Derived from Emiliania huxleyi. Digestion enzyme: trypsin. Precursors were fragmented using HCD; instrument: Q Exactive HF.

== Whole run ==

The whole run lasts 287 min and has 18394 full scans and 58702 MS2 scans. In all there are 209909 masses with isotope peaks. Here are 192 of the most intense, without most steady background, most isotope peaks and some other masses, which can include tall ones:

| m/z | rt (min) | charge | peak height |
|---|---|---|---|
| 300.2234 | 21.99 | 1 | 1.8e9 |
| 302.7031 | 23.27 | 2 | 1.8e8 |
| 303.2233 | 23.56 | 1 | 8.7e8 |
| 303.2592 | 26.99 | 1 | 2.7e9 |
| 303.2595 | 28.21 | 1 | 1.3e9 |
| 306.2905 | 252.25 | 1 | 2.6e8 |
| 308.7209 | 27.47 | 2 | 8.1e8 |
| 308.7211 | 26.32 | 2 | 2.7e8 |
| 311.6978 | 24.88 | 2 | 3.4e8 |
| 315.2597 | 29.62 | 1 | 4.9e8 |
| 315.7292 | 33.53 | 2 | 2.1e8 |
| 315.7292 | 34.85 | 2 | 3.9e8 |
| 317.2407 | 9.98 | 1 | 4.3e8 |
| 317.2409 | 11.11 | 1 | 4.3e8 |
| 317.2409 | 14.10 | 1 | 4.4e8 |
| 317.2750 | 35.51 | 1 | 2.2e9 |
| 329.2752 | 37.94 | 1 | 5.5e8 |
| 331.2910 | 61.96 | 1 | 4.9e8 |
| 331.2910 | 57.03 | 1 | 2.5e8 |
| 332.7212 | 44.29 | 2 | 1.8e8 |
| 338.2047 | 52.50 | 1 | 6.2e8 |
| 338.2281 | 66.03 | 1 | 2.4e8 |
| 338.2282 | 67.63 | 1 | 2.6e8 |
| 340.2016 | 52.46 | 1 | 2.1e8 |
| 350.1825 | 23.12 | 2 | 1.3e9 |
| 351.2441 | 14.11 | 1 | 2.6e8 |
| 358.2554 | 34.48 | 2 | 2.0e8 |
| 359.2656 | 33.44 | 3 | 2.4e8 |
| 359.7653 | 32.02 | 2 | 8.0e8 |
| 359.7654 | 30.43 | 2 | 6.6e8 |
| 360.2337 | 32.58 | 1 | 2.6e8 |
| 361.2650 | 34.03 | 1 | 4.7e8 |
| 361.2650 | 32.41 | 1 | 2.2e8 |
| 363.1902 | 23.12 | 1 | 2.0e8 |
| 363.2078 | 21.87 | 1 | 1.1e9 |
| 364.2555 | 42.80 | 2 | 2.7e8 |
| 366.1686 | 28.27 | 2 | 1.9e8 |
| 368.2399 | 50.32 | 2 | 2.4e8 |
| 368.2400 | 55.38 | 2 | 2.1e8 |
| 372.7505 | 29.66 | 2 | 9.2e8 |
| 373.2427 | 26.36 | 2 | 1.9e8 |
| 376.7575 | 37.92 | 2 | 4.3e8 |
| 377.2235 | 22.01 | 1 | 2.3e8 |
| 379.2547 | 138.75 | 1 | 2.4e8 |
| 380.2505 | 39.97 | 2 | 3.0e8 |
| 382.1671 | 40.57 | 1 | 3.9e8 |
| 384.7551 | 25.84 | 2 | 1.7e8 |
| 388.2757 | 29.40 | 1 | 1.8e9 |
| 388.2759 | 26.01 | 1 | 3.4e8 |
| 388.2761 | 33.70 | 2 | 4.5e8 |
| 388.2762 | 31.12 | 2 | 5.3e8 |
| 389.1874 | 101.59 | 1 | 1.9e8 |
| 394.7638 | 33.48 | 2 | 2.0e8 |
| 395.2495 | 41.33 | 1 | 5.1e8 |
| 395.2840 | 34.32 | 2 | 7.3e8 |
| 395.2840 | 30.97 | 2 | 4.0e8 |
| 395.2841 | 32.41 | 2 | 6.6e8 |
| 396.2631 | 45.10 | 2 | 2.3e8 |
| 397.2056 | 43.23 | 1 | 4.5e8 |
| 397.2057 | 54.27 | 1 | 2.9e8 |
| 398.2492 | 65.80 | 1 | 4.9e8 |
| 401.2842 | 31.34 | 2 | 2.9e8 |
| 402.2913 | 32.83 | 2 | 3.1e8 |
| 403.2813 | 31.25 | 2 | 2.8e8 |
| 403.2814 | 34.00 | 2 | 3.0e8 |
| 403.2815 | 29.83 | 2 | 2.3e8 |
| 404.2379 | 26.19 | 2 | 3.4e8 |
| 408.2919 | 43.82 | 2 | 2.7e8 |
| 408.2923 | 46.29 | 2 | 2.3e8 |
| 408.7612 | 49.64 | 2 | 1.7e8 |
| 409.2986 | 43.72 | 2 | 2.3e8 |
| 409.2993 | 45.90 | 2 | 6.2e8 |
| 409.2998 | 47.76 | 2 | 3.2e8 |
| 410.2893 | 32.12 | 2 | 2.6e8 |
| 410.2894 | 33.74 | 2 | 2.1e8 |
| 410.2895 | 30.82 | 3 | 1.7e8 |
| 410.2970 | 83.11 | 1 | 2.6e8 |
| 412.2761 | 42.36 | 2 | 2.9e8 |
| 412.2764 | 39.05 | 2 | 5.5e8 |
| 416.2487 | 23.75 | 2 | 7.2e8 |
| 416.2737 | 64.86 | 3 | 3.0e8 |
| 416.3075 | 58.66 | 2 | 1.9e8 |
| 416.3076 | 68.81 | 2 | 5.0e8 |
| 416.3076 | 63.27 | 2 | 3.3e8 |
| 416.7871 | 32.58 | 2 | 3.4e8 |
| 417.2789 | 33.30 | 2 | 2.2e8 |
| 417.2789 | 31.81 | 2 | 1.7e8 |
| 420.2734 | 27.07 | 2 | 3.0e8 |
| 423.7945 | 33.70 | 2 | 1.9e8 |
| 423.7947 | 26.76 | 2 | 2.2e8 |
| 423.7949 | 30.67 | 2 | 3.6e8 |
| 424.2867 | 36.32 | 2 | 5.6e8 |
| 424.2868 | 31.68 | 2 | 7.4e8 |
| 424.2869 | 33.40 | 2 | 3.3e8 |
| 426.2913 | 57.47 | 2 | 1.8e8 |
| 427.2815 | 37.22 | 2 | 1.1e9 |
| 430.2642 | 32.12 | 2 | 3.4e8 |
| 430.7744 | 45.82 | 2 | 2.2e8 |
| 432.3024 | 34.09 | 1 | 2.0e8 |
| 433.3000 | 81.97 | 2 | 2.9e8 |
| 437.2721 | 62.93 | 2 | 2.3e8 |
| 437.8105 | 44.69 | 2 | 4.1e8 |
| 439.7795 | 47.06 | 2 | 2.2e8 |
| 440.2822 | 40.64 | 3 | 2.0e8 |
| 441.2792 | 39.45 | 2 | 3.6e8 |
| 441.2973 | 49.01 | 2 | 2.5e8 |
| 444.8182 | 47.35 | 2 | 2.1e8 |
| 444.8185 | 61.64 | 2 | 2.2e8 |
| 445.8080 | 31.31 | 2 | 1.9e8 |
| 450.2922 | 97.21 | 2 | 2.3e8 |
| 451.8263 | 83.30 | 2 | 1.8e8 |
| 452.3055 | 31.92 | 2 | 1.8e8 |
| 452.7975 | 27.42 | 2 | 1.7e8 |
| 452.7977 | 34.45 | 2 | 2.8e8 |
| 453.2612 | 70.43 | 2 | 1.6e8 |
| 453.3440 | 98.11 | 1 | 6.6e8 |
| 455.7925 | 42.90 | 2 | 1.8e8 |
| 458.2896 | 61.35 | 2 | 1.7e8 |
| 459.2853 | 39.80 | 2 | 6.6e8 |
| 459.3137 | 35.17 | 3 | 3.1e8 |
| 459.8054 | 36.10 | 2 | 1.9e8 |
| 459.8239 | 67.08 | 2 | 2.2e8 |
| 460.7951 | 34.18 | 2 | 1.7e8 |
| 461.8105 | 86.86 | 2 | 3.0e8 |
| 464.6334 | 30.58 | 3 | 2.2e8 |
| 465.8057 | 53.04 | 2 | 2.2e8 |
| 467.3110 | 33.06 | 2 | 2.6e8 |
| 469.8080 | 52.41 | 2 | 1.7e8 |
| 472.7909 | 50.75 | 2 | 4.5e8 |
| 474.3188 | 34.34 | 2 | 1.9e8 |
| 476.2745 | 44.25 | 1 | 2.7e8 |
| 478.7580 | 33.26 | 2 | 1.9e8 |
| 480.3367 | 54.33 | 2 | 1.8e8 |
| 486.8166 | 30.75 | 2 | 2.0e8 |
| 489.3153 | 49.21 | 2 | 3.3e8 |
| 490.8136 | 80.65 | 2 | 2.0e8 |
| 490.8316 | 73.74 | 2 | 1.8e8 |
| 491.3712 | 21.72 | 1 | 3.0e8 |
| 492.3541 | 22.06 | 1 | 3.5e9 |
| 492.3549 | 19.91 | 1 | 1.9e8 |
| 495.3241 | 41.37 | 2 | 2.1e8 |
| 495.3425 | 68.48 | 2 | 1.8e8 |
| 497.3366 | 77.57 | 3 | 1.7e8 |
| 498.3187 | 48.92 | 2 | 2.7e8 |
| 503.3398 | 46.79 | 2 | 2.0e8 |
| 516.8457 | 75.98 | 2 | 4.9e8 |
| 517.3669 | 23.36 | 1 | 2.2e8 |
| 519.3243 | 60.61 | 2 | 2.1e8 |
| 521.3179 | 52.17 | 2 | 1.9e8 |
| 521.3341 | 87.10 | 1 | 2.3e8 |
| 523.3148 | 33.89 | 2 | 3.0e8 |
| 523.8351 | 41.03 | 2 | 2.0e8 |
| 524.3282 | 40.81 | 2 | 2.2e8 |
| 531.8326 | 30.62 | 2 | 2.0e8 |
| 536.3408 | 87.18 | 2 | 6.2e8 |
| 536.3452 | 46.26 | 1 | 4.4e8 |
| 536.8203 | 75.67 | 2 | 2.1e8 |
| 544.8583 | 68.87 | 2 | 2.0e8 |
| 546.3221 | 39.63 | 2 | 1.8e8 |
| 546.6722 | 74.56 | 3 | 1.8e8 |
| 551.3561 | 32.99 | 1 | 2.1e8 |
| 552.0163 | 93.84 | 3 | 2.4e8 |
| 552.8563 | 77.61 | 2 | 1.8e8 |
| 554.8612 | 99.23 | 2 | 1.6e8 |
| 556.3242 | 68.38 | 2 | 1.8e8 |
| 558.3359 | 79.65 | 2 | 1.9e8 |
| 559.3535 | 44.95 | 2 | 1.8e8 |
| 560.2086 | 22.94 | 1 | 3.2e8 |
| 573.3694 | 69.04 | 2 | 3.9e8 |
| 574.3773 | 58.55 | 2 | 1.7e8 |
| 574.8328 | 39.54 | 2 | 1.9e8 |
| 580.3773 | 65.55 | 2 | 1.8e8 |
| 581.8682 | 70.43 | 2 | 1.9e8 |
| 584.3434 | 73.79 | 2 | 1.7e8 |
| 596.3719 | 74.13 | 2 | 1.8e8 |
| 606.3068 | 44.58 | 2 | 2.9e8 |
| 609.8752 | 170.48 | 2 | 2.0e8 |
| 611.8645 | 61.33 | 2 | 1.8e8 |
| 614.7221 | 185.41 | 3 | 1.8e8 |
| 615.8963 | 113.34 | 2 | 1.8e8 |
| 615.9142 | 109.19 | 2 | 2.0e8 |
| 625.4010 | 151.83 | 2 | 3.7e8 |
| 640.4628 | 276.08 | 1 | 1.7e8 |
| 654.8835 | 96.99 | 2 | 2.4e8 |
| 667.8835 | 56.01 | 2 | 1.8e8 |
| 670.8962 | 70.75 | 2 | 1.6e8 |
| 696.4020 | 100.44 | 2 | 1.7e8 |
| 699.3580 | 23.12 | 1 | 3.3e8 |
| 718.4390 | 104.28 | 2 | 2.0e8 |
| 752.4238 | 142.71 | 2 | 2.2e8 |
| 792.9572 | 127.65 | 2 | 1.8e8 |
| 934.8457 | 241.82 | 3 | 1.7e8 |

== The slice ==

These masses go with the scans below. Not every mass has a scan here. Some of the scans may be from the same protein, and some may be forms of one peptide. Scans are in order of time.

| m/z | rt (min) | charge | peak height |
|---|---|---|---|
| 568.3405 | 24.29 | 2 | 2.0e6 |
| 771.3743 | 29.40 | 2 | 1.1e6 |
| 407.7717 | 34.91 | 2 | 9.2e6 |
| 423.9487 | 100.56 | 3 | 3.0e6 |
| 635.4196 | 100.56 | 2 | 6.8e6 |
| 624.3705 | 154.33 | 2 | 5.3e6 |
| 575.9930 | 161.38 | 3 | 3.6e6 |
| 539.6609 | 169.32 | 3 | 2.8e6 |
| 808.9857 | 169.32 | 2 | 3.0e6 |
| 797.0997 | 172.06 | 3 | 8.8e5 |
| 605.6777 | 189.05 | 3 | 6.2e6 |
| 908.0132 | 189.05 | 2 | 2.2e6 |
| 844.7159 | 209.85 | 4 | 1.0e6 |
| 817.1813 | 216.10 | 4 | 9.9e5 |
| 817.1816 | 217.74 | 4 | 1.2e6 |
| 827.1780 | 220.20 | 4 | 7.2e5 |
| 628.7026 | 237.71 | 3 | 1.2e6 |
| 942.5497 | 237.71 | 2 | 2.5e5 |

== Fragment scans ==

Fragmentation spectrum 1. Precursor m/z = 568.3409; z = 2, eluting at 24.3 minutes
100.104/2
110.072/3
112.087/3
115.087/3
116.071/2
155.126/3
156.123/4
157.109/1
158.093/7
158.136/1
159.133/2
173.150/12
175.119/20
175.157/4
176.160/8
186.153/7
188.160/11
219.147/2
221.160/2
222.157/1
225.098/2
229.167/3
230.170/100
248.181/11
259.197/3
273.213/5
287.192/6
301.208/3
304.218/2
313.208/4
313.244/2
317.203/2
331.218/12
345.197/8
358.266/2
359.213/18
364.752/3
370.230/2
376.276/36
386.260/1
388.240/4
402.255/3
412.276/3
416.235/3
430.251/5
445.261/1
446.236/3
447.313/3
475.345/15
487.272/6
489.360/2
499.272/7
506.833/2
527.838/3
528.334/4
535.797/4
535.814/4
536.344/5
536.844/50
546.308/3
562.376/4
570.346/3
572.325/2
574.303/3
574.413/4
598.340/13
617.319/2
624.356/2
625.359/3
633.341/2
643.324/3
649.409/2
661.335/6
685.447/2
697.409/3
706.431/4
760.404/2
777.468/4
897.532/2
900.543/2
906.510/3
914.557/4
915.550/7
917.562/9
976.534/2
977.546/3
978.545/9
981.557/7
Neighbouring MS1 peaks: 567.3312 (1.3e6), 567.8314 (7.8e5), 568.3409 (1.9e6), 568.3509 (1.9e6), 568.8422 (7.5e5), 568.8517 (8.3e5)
Sequence: (+229.16)-EAGSSVK(+229.16)
Chance of being right: 0.99
Source protein: Uncharacterized protein (EMIHUDRAFT_462358, R1DML5)
Peak annotations:
cleaved tag	230.170
a1	331.218
y1-H2O	358.266
b1	359.213
y1	376.276
a2	402.255
b2	430.251
y2	475.345
b3	487.272
a4	546.308
y3	562.376
b4	574.303
a5	633.341
b5-H2O	643.324
y4	649.409
b5	661.335
y5	706.431
b6	760.404
y6	777.468

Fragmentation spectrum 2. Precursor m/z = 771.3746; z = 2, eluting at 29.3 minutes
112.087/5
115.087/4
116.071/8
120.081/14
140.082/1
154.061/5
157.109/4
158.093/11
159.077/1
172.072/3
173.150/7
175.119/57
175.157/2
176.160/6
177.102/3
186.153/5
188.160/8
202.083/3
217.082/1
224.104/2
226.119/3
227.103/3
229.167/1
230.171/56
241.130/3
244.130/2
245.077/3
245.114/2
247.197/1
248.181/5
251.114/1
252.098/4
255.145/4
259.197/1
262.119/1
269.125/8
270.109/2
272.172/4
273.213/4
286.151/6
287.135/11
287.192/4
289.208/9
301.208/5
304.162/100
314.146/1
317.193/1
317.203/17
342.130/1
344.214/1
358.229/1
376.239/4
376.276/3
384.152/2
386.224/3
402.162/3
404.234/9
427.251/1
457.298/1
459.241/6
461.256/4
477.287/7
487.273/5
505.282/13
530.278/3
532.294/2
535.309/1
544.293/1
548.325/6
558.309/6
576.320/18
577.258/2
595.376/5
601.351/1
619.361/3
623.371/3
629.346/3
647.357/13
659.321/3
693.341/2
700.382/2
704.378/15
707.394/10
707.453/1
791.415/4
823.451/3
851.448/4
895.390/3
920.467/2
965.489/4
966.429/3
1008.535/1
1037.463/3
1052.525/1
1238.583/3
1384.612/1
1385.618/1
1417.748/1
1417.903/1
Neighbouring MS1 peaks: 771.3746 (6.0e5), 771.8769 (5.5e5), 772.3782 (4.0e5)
Sequence: (+229.16)-SSTAAGFNSADER
Chance of being right: 0.99
Source protein: Uncharacterized protein (EMIHUDRAFT_462358, R1DML5)
Peak annotations:
R-NH3 immonium	112.087
F immonium	120.081
y1-H2O	157.109
y1-NH3	158.093
int. SA	159.077
y1	175.119
int. NS	202.083
int. DE-CO	217.082
int. TAA-H2O	226.119
cleaved tag	230.171
int. TAA	244.130
int. DE	245.077
int. FN	262.119
y2-H2O	286.151
y2-NH3	287.135
a1	289.208
y2	304.162
b1	317.203
a2	376.239
b2-H2O	386.224
y3-NH3	402.162
b2	404.234
a3	477.287
b3-H2O	487.273
b3	505.282
a4	548.325
b4-H2O	558.309
b4	576.320
y5	577.258
a5	619.361
b5-H2O	629.346
b5	647.357
b6	704.378
a7	823.451
b7	851.448
y8	895.390
b8	965.489
y9	966.429
y10	1037.463
b9	1052.525
b11	1238.583

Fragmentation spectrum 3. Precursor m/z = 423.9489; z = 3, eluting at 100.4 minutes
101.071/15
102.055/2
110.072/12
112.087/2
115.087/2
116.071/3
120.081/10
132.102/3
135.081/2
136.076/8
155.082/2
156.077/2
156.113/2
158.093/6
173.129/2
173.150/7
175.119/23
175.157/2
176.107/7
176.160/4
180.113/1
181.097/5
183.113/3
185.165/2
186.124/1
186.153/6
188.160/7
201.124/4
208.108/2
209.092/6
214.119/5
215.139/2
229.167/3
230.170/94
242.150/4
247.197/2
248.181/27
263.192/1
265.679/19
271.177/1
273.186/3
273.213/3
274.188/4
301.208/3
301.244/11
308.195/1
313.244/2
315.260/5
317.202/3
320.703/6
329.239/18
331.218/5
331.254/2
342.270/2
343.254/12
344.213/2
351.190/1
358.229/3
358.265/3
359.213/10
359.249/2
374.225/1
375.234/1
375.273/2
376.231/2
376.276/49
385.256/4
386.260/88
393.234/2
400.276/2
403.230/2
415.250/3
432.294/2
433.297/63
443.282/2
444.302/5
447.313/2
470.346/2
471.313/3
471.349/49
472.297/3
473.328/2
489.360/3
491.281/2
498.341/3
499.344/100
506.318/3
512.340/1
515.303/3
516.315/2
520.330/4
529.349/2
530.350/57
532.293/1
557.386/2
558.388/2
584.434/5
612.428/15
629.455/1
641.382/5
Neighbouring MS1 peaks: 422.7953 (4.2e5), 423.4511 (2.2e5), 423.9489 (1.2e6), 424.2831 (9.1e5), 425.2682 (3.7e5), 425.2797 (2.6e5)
Sequence: (+229.16)-VGIIQPGK(+229.16)
Chance of being right: 0.99
Source protein: Uncharacterized protein (EMIHUDRAFT_462358, R1DML5)
Peak annotations:
Q immonium	101.071
int. PG	155.082
cleaved tag	230.170
int. IQ	242.150
y3++	265.679
a1	301.244
b1	329.239
a2	358.265
y1-NH3	359.249
y1	376.276
b2	386.260
y2	433.297
a3	471.349
b3	499.344
y3-H2O	512.340
y3	530.350
a4	584.434
b4	612.428
y4-NH3	641.382

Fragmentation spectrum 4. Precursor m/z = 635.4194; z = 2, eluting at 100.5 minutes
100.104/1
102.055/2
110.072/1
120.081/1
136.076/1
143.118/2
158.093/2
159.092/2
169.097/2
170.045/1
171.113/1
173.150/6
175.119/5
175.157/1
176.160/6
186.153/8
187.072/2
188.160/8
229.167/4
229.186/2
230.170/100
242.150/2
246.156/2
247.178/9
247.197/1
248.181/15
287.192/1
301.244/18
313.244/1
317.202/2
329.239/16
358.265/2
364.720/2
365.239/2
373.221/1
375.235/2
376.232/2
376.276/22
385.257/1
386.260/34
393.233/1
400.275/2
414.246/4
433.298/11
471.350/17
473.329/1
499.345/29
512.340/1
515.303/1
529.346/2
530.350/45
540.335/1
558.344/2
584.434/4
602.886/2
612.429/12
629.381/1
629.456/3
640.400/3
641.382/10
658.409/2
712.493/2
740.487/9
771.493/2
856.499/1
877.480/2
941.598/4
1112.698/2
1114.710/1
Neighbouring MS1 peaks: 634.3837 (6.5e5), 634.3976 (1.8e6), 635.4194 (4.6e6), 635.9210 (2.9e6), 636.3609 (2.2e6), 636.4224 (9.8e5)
Same neutral mass as scan 3, in a different charge state and at about the same time. Shared peaks include that scan's b1, b2, b3, b4, y1, y2 and y3.
Sequence: (+229.16)-VGIIQPGK(+229.16)
Chance of being right: 0.99
Source protein: Uncharacterized protein (EMIHUDRAFT_462358, R1DML5)
Peak annotations:
int. GI-CO	143.118
int. GI	171.113
cleaved tag	230.170
int. IQ	242.150
a1	301.244
b1	329.239
a2	358.265
y1	376.276
b2	386.260
y2	433.298
a3	471.350
b3	499.345
y3-H2O	512.340
y3	530.350
a4	584.434
b4	612.429
y4-H2O	640.400
y4-NH3	641.382
y4	658.409
a5	712.493
b5	740.487
y5	771.493
y7	941.598

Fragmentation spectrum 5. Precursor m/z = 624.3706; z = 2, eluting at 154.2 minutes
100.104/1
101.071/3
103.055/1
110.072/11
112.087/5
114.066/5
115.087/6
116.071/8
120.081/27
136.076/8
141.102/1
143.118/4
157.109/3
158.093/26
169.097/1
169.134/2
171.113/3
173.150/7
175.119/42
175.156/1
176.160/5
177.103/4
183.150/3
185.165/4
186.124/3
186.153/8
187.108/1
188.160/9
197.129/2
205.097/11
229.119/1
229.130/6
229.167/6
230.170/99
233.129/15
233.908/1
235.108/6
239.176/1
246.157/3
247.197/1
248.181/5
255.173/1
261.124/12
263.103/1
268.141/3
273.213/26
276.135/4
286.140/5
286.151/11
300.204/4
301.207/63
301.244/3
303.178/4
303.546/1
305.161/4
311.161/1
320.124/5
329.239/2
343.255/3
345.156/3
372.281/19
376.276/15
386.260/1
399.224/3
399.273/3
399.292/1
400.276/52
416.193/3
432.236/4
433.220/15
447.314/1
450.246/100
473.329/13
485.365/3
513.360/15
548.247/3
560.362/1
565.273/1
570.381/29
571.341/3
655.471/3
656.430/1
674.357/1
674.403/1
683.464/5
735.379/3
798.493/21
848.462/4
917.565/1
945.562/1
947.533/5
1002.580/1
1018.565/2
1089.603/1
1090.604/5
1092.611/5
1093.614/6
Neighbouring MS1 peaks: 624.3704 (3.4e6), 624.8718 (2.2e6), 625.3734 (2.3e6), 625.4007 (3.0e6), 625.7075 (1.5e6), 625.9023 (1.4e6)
Sequence: (+229.16)-AVIGIDFGAR
Chance of being right: 0.99
Source protein: Uncharacterized protein (EMIHUDRAFT_462358, R1DML5)
Peak annotations:
R-NH3 immonium	112.087
F immonium	120.081
int. IG-CO	143.118
y1-H2O	157.109
y1-NH3	158.093
int. IG	171.113
y1	175.119
int. FG-CO	177.103
int. FG	205.097
int. ID	229.119
y2-NH3	229.130
cleaved tag	230.170
int. DF-CO	235.108
y2	246.157
int. DF	263.103
a1	273.213
int. FGA	276.135
int. GID	286.140
y3-NH3	286.151
b1	301.207
y3	303.178
int. DFG	320.124
a2	372.281
int. IGID	399.224
b2	400.276
y4-H2O	432.236
y4-NH3	433.220
y4	450.246
a3	485.365
b3	513.360
y5-NH3	548.247
y5	565.273
b4	570.381
a5	655.471
b5	683.464
y7	735.379
b6	798.493
y8	848.462
a7	917.565
b7	945.562
y9	947.533
b8	1002.580

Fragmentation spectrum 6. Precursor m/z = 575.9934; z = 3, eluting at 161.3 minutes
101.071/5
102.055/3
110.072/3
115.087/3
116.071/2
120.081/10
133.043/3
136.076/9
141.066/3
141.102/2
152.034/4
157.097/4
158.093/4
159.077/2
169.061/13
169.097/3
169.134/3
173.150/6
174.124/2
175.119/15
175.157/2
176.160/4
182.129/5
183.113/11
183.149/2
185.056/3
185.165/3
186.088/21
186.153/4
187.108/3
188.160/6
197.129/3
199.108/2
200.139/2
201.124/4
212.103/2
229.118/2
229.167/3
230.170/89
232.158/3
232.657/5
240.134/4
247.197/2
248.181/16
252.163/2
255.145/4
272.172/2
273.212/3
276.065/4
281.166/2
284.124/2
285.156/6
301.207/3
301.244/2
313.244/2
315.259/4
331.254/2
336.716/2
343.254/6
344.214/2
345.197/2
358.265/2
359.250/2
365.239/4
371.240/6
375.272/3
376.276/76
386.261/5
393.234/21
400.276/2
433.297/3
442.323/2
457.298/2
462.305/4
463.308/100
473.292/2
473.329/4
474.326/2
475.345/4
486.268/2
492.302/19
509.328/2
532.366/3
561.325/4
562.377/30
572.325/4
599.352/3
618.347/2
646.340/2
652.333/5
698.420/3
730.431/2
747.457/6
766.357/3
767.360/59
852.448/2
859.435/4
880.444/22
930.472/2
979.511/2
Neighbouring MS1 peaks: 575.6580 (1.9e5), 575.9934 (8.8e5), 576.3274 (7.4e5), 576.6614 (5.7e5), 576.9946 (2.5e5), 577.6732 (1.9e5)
Sequence: (+229.16)-YVC(+57.02)DLVGQVSK(+229.16)
Chance of being right: 0.99
Source protein: Ornithine cyclodeaminase (EHUX00137_LOCUS4690, A0A7S3W0E0)
Peak annotations:
Q immonium	101.071
C(cam) immonium	133.043
Y immonium	136.076
int. VG	157.097
int. GQ-CO	158.093
int. VS-H2O	169.097
int. GQ	186.088
int. VS	187.108
int. DL-CO	201.124
int. DL	229.118
cleaved tag	230.170
y2++	232.158
int. C(+57.02)D	276.065
int. VGQ	285.156
y4-H2O++	336.716
y1-H2O	358.265
y1-NH3	359.250
a1	365.239
y1	376.276
b1	393.234
y2	463.308
b2	492.302
y3	562.377
b3	652.333
y5-NH3	730.431
y5	747.457
b4	767.360
a5	852.448
b5	880.444
b6	979.511

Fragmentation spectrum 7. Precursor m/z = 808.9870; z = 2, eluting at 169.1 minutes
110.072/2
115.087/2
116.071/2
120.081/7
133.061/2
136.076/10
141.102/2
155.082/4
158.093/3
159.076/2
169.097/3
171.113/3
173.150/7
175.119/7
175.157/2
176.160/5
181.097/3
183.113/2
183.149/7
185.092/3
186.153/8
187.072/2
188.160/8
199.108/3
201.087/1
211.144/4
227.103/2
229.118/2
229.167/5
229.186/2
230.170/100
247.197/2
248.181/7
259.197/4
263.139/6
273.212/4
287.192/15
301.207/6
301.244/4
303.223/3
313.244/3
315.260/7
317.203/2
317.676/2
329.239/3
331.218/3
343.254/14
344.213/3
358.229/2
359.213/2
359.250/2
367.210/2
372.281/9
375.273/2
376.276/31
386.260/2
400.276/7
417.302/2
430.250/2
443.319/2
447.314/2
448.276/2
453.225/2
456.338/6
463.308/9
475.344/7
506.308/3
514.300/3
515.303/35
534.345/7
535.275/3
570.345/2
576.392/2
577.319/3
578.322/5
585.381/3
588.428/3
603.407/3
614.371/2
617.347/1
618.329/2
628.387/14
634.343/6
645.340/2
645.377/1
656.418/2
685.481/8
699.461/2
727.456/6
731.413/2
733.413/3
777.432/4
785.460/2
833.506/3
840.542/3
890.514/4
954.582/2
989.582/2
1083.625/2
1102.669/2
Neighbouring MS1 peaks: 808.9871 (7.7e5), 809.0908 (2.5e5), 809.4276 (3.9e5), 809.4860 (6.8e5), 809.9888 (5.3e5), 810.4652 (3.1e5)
Sequence: (+229.16)-GIDLVLNEASK(+229.16)
Chance of being right: 0.99
Source protein: a variant or close relative of Uncharacterized protein (EMIHUDRAFT_462358, R1DML5)
Peak annotations:
cleaved tag	230.170
a1	259.197
b1	287.192
y1-NH3	359.250
a2	372.281
y1	376.276
b2	400.276
y2	463.308
b3	515.303
y3	534.345
b4	628.387
y4-H2O	645.377
a5	699.461
b5	727.456
y5	777.432
b6	840.542
y6	890.514
b7	954.582
y7	989.582
b8	1083.625
y8	1102.669

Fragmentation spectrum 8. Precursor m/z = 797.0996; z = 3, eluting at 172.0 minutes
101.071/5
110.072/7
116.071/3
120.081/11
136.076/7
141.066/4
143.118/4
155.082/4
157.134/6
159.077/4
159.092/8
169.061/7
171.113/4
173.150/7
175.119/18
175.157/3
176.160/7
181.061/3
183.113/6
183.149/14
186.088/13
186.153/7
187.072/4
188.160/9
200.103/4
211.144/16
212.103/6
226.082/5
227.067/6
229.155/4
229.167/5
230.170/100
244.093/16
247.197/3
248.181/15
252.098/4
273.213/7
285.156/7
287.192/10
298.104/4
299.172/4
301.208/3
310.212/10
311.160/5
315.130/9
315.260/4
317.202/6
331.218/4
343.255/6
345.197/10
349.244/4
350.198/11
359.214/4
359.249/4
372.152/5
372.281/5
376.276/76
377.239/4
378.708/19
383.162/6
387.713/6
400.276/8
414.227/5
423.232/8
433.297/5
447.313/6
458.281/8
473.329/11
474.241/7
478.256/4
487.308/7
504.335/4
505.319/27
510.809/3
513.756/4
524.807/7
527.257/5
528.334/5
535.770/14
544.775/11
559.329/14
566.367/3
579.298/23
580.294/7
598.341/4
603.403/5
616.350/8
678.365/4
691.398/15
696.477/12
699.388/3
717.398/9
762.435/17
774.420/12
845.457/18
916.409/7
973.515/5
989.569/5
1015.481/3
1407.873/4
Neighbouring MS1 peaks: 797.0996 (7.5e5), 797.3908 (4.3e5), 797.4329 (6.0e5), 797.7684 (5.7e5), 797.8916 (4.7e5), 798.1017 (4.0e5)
Sequence: (+229.16)-DLTGTGAQDAAIGQVAWEK(+229.16)
Chance of being right: 0.99
Source protein: Ornithine cyclodeaminase (EHUX00137_LOCUS4690, A0A7S3W0E0)
Peak annotations:
Q immonium	101.071
W immonium	159.092
cleaved tag	230.170
int. GQV	285.156
int. IGQ	299.172
int. AQD	315.130
a1	317.202
b1	345.197
y1-NH3	359.249
int. GAQD	372.152
y1	376.276
b2	458.281
y2-H2O	487.308
y2	505.319
b3	559.329
b4-H2O	598.341
b4	616.350
y3	691.398
b5-H2O	699.388
b5	717.398
y4	762.435
b6	774.420
b7	845.457
b8	973.515
y6	989.569

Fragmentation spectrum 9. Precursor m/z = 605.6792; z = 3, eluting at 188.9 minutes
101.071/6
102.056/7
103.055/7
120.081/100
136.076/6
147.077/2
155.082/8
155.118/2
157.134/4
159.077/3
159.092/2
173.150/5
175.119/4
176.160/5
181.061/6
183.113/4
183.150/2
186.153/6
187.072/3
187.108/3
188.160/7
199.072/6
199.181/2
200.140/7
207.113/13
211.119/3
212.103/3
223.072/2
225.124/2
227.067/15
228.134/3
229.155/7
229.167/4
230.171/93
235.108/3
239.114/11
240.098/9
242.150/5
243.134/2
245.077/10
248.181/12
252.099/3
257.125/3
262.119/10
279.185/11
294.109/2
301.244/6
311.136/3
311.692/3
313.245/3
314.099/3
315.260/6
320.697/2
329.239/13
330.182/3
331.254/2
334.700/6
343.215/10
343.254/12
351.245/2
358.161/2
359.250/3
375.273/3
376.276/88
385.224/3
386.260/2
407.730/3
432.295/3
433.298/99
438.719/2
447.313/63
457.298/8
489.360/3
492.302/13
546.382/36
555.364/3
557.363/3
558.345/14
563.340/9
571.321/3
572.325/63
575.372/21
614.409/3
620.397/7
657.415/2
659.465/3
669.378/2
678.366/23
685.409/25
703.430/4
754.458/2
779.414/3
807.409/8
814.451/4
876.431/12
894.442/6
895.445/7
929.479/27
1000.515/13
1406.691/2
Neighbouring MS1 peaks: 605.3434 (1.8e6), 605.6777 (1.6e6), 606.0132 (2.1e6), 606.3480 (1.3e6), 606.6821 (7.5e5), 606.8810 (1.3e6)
Sequence: (+229.16)-VYADESFNLLGK(+229.16) with an M+1 precursor
Chance of being right: 0.99
Source protein: Uncharacterized protein (EMIHUDRAFT_462358, R1DML5)
Peak annotations:
E immonium	102.056
F immonium	120.081
Y immonium	136.076
cleaved tag	230.171
a1	301.244
b1	329.239
y1-NH3	359.250
y1	376.276
y2	433.298
b2	492.302
y3	546.382
b3	563.340
y4	659.465
b4	678.366
a5	779.414
b5	807.409
b6-H2O	876.431
b6	894.442
b6 isotope	895.445

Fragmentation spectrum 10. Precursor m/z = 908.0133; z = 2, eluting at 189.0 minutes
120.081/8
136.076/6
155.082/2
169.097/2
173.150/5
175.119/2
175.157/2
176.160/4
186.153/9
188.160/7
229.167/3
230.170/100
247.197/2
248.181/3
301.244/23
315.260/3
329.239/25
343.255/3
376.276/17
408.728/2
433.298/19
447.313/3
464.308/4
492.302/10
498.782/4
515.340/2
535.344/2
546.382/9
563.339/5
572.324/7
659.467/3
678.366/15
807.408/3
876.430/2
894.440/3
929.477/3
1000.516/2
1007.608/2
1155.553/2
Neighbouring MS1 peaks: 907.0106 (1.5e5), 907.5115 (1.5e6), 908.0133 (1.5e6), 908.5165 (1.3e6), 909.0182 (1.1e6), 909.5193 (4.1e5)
Sequence: (+229.16)-VYADESFNLLGK(+229.16) with an M+1 precursor
Chance of being right: 0.99
Source protein: Uncharacterized protein (EMIHUDRAFT_462358, R1DML5)
Peak annotations:
F immonium	120.081
Y immonium	136.076
cleaved tag	230.170
a1	301.244
b1	329.239
y1	376.276
y2	433.298
a2	464.308
b2	492.302
a3	535.344
y3	546.382
b3	563.339
y4	659.467
b4	678.366
b5	807.408
b6-H2O	876.430
b6	894.440
y7	1007.608
b8	1155.553

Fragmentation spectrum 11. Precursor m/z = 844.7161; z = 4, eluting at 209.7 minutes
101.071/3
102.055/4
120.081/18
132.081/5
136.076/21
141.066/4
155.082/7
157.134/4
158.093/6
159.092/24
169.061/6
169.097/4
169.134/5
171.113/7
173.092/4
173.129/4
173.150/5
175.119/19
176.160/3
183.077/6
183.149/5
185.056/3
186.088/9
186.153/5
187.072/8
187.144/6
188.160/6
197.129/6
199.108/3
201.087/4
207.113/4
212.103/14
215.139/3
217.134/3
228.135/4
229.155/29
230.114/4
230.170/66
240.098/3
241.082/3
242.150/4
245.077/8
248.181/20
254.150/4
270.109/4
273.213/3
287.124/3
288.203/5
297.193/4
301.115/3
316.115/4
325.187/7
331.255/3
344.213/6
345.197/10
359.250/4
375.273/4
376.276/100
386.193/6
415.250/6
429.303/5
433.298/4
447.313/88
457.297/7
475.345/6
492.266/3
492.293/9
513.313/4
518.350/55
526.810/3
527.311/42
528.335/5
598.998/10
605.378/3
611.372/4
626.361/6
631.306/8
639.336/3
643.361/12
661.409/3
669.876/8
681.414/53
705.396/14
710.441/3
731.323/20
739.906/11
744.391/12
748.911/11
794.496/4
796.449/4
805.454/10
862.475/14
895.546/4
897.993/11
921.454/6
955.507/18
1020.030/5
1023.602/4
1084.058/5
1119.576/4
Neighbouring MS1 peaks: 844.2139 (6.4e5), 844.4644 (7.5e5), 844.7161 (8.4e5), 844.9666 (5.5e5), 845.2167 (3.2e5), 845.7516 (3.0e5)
Sequence: (+229.16)-DFFGK(+229.16)PTSASINADEAGALGATLYAAK(+229.16) with an M+2 precursor
Chance of being right: 0.99
Source protein: a variant or close relative of Uncharacterized protein (EMIHUDRAFT_462358, R1DML5)
Peak annotations:
E immonium	102.055
F immonium	120.081
Y immonium	136.076
int. AT-H2O	155.082
int. NA-CO	158.093
int. LG	171.113
int. AT	173.092
int. EA-H2O	183.077
int. NA	186.088
int. AD	187.072
int. TL-CO	187.144
int. TL-H2O	197.129
int. PT	199.108
int. EA	201.087
int. GAT-H2O	212.103
int. TL	215.139
int. IN	228.135
int. GAT	230.114
cleaved tag	230.170
int. GAL	242.150
int. DE	245.077
int. NAD	301.115
int. ADE	316.115
b1	345.197
y1-NH3	359.250
y1	376.276
y2-H2O	429.303
y2	447.313
b2	492.266
y3	518.350
b5++	527.311
b7++	626.361
b3	639.336
b8++	669.876
y4	681.414
b9++	705.396
b10-H2O++	739.906
b10++	748.911
y5	794.496
b11-H2O++	796.449
b11++	805.454
b12++	862.475
y6	895.546
b13++	897.993
b14++	955.507
b15++	1020.030
y8	1023.602
b17++	1084.058
b18++	1119.576

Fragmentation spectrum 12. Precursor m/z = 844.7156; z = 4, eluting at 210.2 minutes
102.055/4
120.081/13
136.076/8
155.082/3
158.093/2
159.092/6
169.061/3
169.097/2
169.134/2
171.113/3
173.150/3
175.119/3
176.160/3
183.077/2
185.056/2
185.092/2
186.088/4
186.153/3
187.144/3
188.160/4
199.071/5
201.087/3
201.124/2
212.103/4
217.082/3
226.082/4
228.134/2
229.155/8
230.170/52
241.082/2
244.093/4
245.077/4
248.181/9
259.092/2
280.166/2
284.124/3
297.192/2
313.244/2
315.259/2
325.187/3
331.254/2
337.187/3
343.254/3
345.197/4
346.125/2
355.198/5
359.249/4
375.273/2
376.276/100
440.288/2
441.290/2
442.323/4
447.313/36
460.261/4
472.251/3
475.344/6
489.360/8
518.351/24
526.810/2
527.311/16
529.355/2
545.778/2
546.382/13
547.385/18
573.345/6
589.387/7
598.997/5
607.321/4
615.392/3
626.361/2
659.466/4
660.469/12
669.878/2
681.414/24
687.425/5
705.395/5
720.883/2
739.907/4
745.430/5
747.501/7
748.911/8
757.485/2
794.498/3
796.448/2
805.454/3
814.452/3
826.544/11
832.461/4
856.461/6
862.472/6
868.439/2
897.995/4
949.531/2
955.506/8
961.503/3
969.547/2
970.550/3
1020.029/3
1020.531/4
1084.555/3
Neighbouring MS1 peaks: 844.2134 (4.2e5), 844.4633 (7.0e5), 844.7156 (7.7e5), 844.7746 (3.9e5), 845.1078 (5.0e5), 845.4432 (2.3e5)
Sequence: (+229.16)-DFFGK(+229.16)PTSASINADEAGALGATLYAAK(+229.16) with an M+2 precursor
Chance of being right: 0.99
Source protein: a variant or close relative of Uncharacterized protein (EMIHUDRAFT_462358, R1DML5)
Peak annotations:
E immonium	102.055
F immonium	120.081
Y immonium	136.076
int. NA-CO	158.093
int. LG	171.113
int. EA-H2O	183.077
int. NA	186.088
int. EA	201.087
int. SI	201.124
int. DE-CO	217.082
int. IN	228.134
cleaved tag	230.170
int. DE	245.077
b1	345.197
y1-NH3	359.249
y1	376.276
y2	447.313
y3	518.351
b5++	527.311
b7++	626.361
b8++	669.878
y4	681.414
b9++	705.395
b10-H2O++	739.907
b10++	748.911
y5	794.498
b11-H2O++	796.448
b11++	805.454
b12++	862.472
b13++	897.995
b14++	955.506
b15++	1020.029
b15++ isotope	1020.531

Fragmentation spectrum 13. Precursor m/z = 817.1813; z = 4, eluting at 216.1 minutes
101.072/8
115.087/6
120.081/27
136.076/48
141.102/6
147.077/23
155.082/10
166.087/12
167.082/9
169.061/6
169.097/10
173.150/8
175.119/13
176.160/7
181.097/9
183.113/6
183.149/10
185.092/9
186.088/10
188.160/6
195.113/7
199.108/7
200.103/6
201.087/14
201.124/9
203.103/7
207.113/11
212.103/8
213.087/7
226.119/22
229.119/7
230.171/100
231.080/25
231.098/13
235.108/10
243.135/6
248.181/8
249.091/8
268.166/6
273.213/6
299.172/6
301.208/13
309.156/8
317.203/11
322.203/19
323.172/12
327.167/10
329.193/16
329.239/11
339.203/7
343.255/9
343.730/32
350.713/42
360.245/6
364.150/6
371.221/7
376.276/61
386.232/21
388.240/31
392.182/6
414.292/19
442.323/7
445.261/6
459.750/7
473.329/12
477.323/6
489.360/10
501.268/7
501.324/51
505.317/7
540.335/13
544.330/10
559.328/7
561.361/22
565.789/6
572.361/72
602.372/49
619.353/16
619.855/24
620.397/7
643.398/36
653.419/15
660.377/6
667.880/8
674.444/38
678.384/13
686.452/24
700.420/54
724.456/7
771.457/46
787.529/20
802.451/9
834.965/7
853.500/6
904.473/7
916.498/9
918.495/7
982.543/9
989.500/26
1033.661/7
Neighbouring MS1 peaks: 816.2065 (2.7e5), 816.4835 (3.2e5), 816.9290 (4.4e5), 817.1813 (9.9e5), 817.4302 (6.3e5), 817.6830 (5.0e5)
Sequence: (+229.16)-SALAAGAM(+15.99)TEADVYAELGQVVNGDK(+229.16)PGR with an M+1 precursor
Chance of being right: 0.99
Source protein: Ornithine cyclodeaminase (EHUX00137_LOCUS4690, A0A7S3W0E0)
Peak annotations:
Q immonium	101.072
Y immonium	136.076
y1	175.119
int. AAG	200.103
cleaved tag	230.171
int. LGQ	299.172
b1	317.203
y3	329.193
y4++	343.730
a2	360.245
int. YAE	364.150
b2	388.240
a3	473.329
b3	501.324
b4	572.361
b5	643.398
y11++	678.384
y4	686.452
b6	700.420
b7	771.457
y14++	834.965
y15++	916.498
b8	918.495

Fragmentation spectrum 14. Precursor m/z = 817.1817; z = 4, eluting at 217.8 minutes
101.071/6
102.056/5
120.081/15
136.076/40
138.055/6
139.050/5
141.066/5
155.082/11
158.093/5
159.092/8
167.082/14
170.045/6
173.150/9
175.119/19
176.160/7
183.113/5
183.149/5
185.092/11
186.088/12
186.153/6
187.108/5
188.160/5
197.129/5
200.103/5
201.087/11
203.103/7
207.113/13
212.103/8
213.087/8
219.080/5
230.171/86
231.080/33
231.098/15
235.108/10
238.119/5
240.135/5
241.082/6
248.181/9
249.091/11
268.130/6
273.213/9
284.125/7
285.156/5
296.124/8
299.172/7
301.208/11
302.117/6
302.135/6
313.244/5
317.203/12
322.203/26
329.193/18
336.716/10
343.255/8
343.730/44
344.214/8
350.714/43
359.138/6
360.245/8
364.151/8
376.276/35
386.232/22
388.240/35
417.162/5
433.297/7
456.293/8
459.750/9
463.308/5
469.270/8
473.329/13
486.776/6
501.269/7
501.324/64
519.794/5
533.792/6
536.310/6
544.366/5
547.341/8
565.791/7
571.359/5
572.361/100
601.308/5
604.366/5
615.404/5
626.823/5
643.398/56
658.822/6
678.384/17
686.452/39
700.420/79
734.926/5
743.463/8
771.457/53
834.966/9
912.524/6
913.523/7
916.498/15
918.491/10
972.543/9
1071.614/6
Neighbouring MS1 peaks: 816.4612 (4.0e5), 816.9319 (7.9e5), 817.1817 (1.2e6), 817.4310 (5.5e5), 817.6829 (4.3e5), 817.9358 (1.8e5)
Sequence: (+229.16)-SALAAGAM(+15.99)TEADVYAELGQVVNGDK(+229.16)PGR with an M+1 precursor
Chance of being right: 0.99
Source protein: Ornithine cyclodeaminase (EHUX00137_LOCUS4690, A0A7S3W0E0)
Peak annotations:
Q immonium	101.071
E immonium	102.056
Y immonium	136.076
int. PG	155.082
y1-NH3	158.093
y1	175.119
int. GQ	186.088
int. AAG	200.103
int. EA	201.087
int. TE-CO	203.103
int. YA-CO	207.113
int. TE-H2O	213.087
int. AM(+15.99)	219.080
cleaved tag	230.171
int. M(+15.99)T-H2O	231.080
int. TE	231.098
int. YA	235.108
int. M(+15.99)T	249.091
int. TEA-H2O	284.125
int. GQV	285.156
int. LGQ	299.172
int. TEA	302.135
b1	317.203
y3	329.193
y4++	343.730
a2	360.245
int. YAE	364.151
b2	388.240
int. TEAD	417.162
a3	473.329
y7++	486.776
b3	501.324
y8++	536.310
a4	544.366
b4	572.361
a5	615.404
b5	643.398
y11++	678.384
y4	686.452
b6	700.420
y12++	734.926
a7	743.463
b7	771.457
y14++	834.966
y15++	916.498
b8	918.491
y7	972.543
y8	1071.614

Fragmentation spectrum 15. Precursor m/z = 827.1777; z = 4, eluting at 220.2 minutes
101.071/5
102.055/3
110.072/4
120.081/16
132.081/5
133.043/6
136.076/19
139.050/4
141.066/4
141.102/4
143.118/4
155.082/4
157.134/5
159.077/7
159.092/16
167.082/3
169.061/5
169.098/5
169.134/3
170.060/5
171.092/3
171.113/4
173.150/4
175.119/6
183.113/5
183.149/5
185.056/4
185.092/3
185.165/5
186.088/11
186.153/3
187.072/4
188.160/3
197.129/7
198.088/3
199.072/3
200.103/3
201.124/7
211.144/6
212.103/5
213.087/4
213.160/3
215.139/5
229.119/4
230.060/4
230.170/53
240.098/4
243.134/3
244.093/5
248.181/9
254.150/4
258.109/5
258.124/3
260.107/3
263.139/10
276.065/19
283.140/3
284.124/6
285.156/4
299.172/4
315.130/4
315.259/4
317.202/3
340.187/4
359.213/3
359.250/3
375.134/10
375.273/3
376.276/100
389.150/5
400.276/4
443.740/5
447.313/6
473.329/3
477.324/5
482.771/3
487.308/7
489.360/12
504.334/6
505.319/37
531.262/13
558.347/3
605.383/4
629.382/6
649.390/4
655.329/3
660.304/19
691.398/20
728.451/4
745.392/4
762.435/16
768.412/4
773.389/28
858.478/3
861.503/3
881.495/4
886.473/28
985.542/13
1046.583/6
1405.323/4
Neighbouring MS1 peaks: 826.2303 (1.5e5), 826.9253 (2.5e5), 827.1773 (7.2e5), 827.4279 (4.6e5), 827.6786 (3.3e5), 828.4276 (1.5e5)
Sequence: (+229.16)-EGDEIIVC(+57.02)DLTGTGAQDAAIGQVAWEK(+229.16) with an M+1 precursor
Chance of being right: 0.90
Source protein: Ornithine cyclodeaminase (EHUX00137_LOCUS4690, A0A7S3W0E0)
Peak annotations:
Q immonium	101.071
E immonium	102.055
C(cam) immonium	133.043
W immonium	159.092
cleaved tag	230.170
int. DAA	258.109
int. GQV	285.156
int. IGQ	299.172
int. AQD	315.130
b1	359.213
y1-NH3	359.250
int. VC(+57.02)D	375.134
y1	376.276
int. C(+57.02)DL	389.150
y2-H2O	487.308
y2	505.319
b3	531.262
b4	660.304
y3	691.398
a5	745.392
y4	762.435
b5	773.389
a6	858.478
y5	861.503
b6	886.473
b7	985.542
y7	1046.583

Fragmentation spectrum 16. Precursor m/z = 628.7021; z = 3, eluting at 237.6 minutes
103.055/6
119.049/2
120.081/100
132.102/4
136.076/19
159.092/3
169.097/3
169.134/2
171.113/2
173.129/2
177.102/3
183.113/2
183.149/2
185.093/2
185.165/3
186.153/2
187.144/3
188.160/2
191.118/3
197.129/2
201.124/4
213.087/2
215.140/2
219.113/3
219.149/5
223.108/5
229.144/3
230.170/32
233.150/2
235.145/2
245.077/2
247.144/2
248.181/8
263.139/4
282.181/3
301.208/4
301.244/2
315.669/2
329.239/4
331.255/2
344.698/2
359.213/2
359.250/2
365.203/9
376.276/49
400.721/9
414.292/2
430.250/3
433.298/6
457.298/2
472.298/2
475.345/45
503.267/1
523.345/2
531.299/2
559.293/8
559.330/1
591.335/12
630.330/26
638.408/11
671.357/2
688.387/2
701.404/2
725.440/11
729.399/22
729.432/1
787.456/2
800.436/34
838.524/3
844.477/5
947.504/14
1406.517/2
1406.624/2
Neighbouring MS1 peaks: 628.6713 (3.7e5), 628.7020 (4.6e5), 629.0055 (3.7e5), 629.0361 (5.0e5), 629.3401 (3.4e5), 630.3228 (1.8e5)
Sequence: (+229.16)-AEEAVAFVLSYVK(+229.16)
Chance of being right: 0.99
Source protein: Uncharacterized protein (EMIHUDRAFT_462358, R1DML5)
Peak annotations:
F immonium	120.081
Y immonium	136.076
int. AV	171.113
int. LS-CO	173.129
int. LS-H2O	183.113
int. AF-CO	191.118
int. LS	201.124
int. AF	219.113
int. FV-CO	219.149
cleaved tag	230.170
int. YV-CO	235.145
int. FV	247.144
int. YV	263.139
b1	301.208
y1-NH3	359.250
y1	376.276
b2	430.250
y2	475.345
a3	531.299
b3	559.293
b4	630.330
y3	638.408
a5	701.404
y4	725.440
b5	729.399
b6	800.436
y5	838.524
b7	947.504

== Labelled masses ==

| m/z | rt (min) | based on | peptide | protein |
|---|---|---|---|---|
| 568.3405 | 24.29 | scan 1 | (+229.16)-EAGSSVK(+229.16) | Uncharacterized protein (R1DML5) |
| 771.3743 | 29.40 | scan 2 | (+229.16)-SSTAAGFNSADER | Uncharacterized protein (R1DML5) |
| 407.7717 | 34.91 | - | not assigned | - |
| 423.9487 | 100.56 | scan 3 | (+229.16)-VGIIQPGK(+229.16) | Uncharacterized protein (R1DML5) |
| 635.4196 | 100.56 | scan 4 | (+229.16)-VGIIQPGK(+229.16) | Uncharacterized protein (R1DML5) |
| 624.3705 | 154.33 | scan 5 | (+229.16)-AVIGIDFGAR | Uncharacterized protein (R1DML5) |
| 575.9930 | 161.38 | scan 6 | (+229.16)-YVC(+57.02)DLVGQVSK(+229.16) | Ornithine cyclodeaminase (A0A7S3W0E0) |
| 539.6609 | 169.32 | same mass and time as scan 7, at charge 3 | (+229.16)-GIDLVLNEASK(+229.16) | a variant or close relative of Uncharacterized protein (R1DML5) |
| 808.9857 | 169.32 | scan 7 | (+229.16)-GIDLVLNEASK(+229.16) | a variant or close relative of Uncharacterized protein (R1DML5) |
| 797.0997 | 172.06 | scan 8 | (+229.16)-DLTGTGAQDAAIGQVAWEK(+229.16) | Ornithine cyclodeaminase (A0A7S3W0E0) |
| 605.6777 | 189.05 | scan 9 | (+229.16)-VYADESFNLLGK(+229.16) with an M+1 precursor | Uncharacterized protein (R1DML5) |
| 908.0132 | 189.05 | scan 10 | (+229.16)-VYADESFNLLGK(+229.16) with an M+1 precursor | Uncharacterized protein (R1DML5) |
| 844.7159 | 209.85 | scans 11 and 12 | (+229.16)-DFFGK(+229.16)PTSASINADEAGALGATLYAAK(+229.16) with an M+2 precursor | a variant or close relative of Uncharacterized protein (R1DML5) |
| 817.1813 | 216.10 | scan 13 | (+229.16)-SALAAGAM(+15.99)TEADVYAELGQVVNGDK(+229.16)PGR with an M+1 precursor | Ornithine cyclodeaminase (A0A7S3W0E0) |
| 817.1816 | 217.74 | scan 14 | (+229.16)-SALAAGAM(+15.99)TEADVYAELGQVVNGDK(+229.16)PGR with an M+1 precursor | Ornithine cyclodeaminase (A0A7S3W0E0) |
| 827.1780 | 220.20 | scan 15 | (+229.16)-EGDEIIVC(+57.02)DLTGTGAQDAAIGQVAWEK(+229.16) with an M+1 precursor | Ornithine cyclodeaminase (A0A7S3W0E0) |
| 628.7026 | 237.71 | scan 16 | (+229.16)-AEEAVAFVLSYVK(+229.16) | Uncharacterized protein (R1DML5) |
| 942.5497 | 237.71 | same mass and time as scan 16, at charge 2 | (+229.16)-AEEAVAFVLSYVK(+229.16) | Uncharacterized protein (R1DML5) |

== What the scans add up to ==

- Scans 1, 2, 3, 4, 5, 7, 9, 10, 11, 12 and 16: 8 peptides of Uncharacterized protein (EMIHUDRAFT_462358, R1DML5) or of its close relatives.
- Scans 6, 8, 13, 14 and 15: 4 peptides of Ornithine cyclodeaminase (EHUX00137_LOCUS4690, A0A7S3W0E0). These scans cover residues 293-303 and 309-363 of its 367 residues.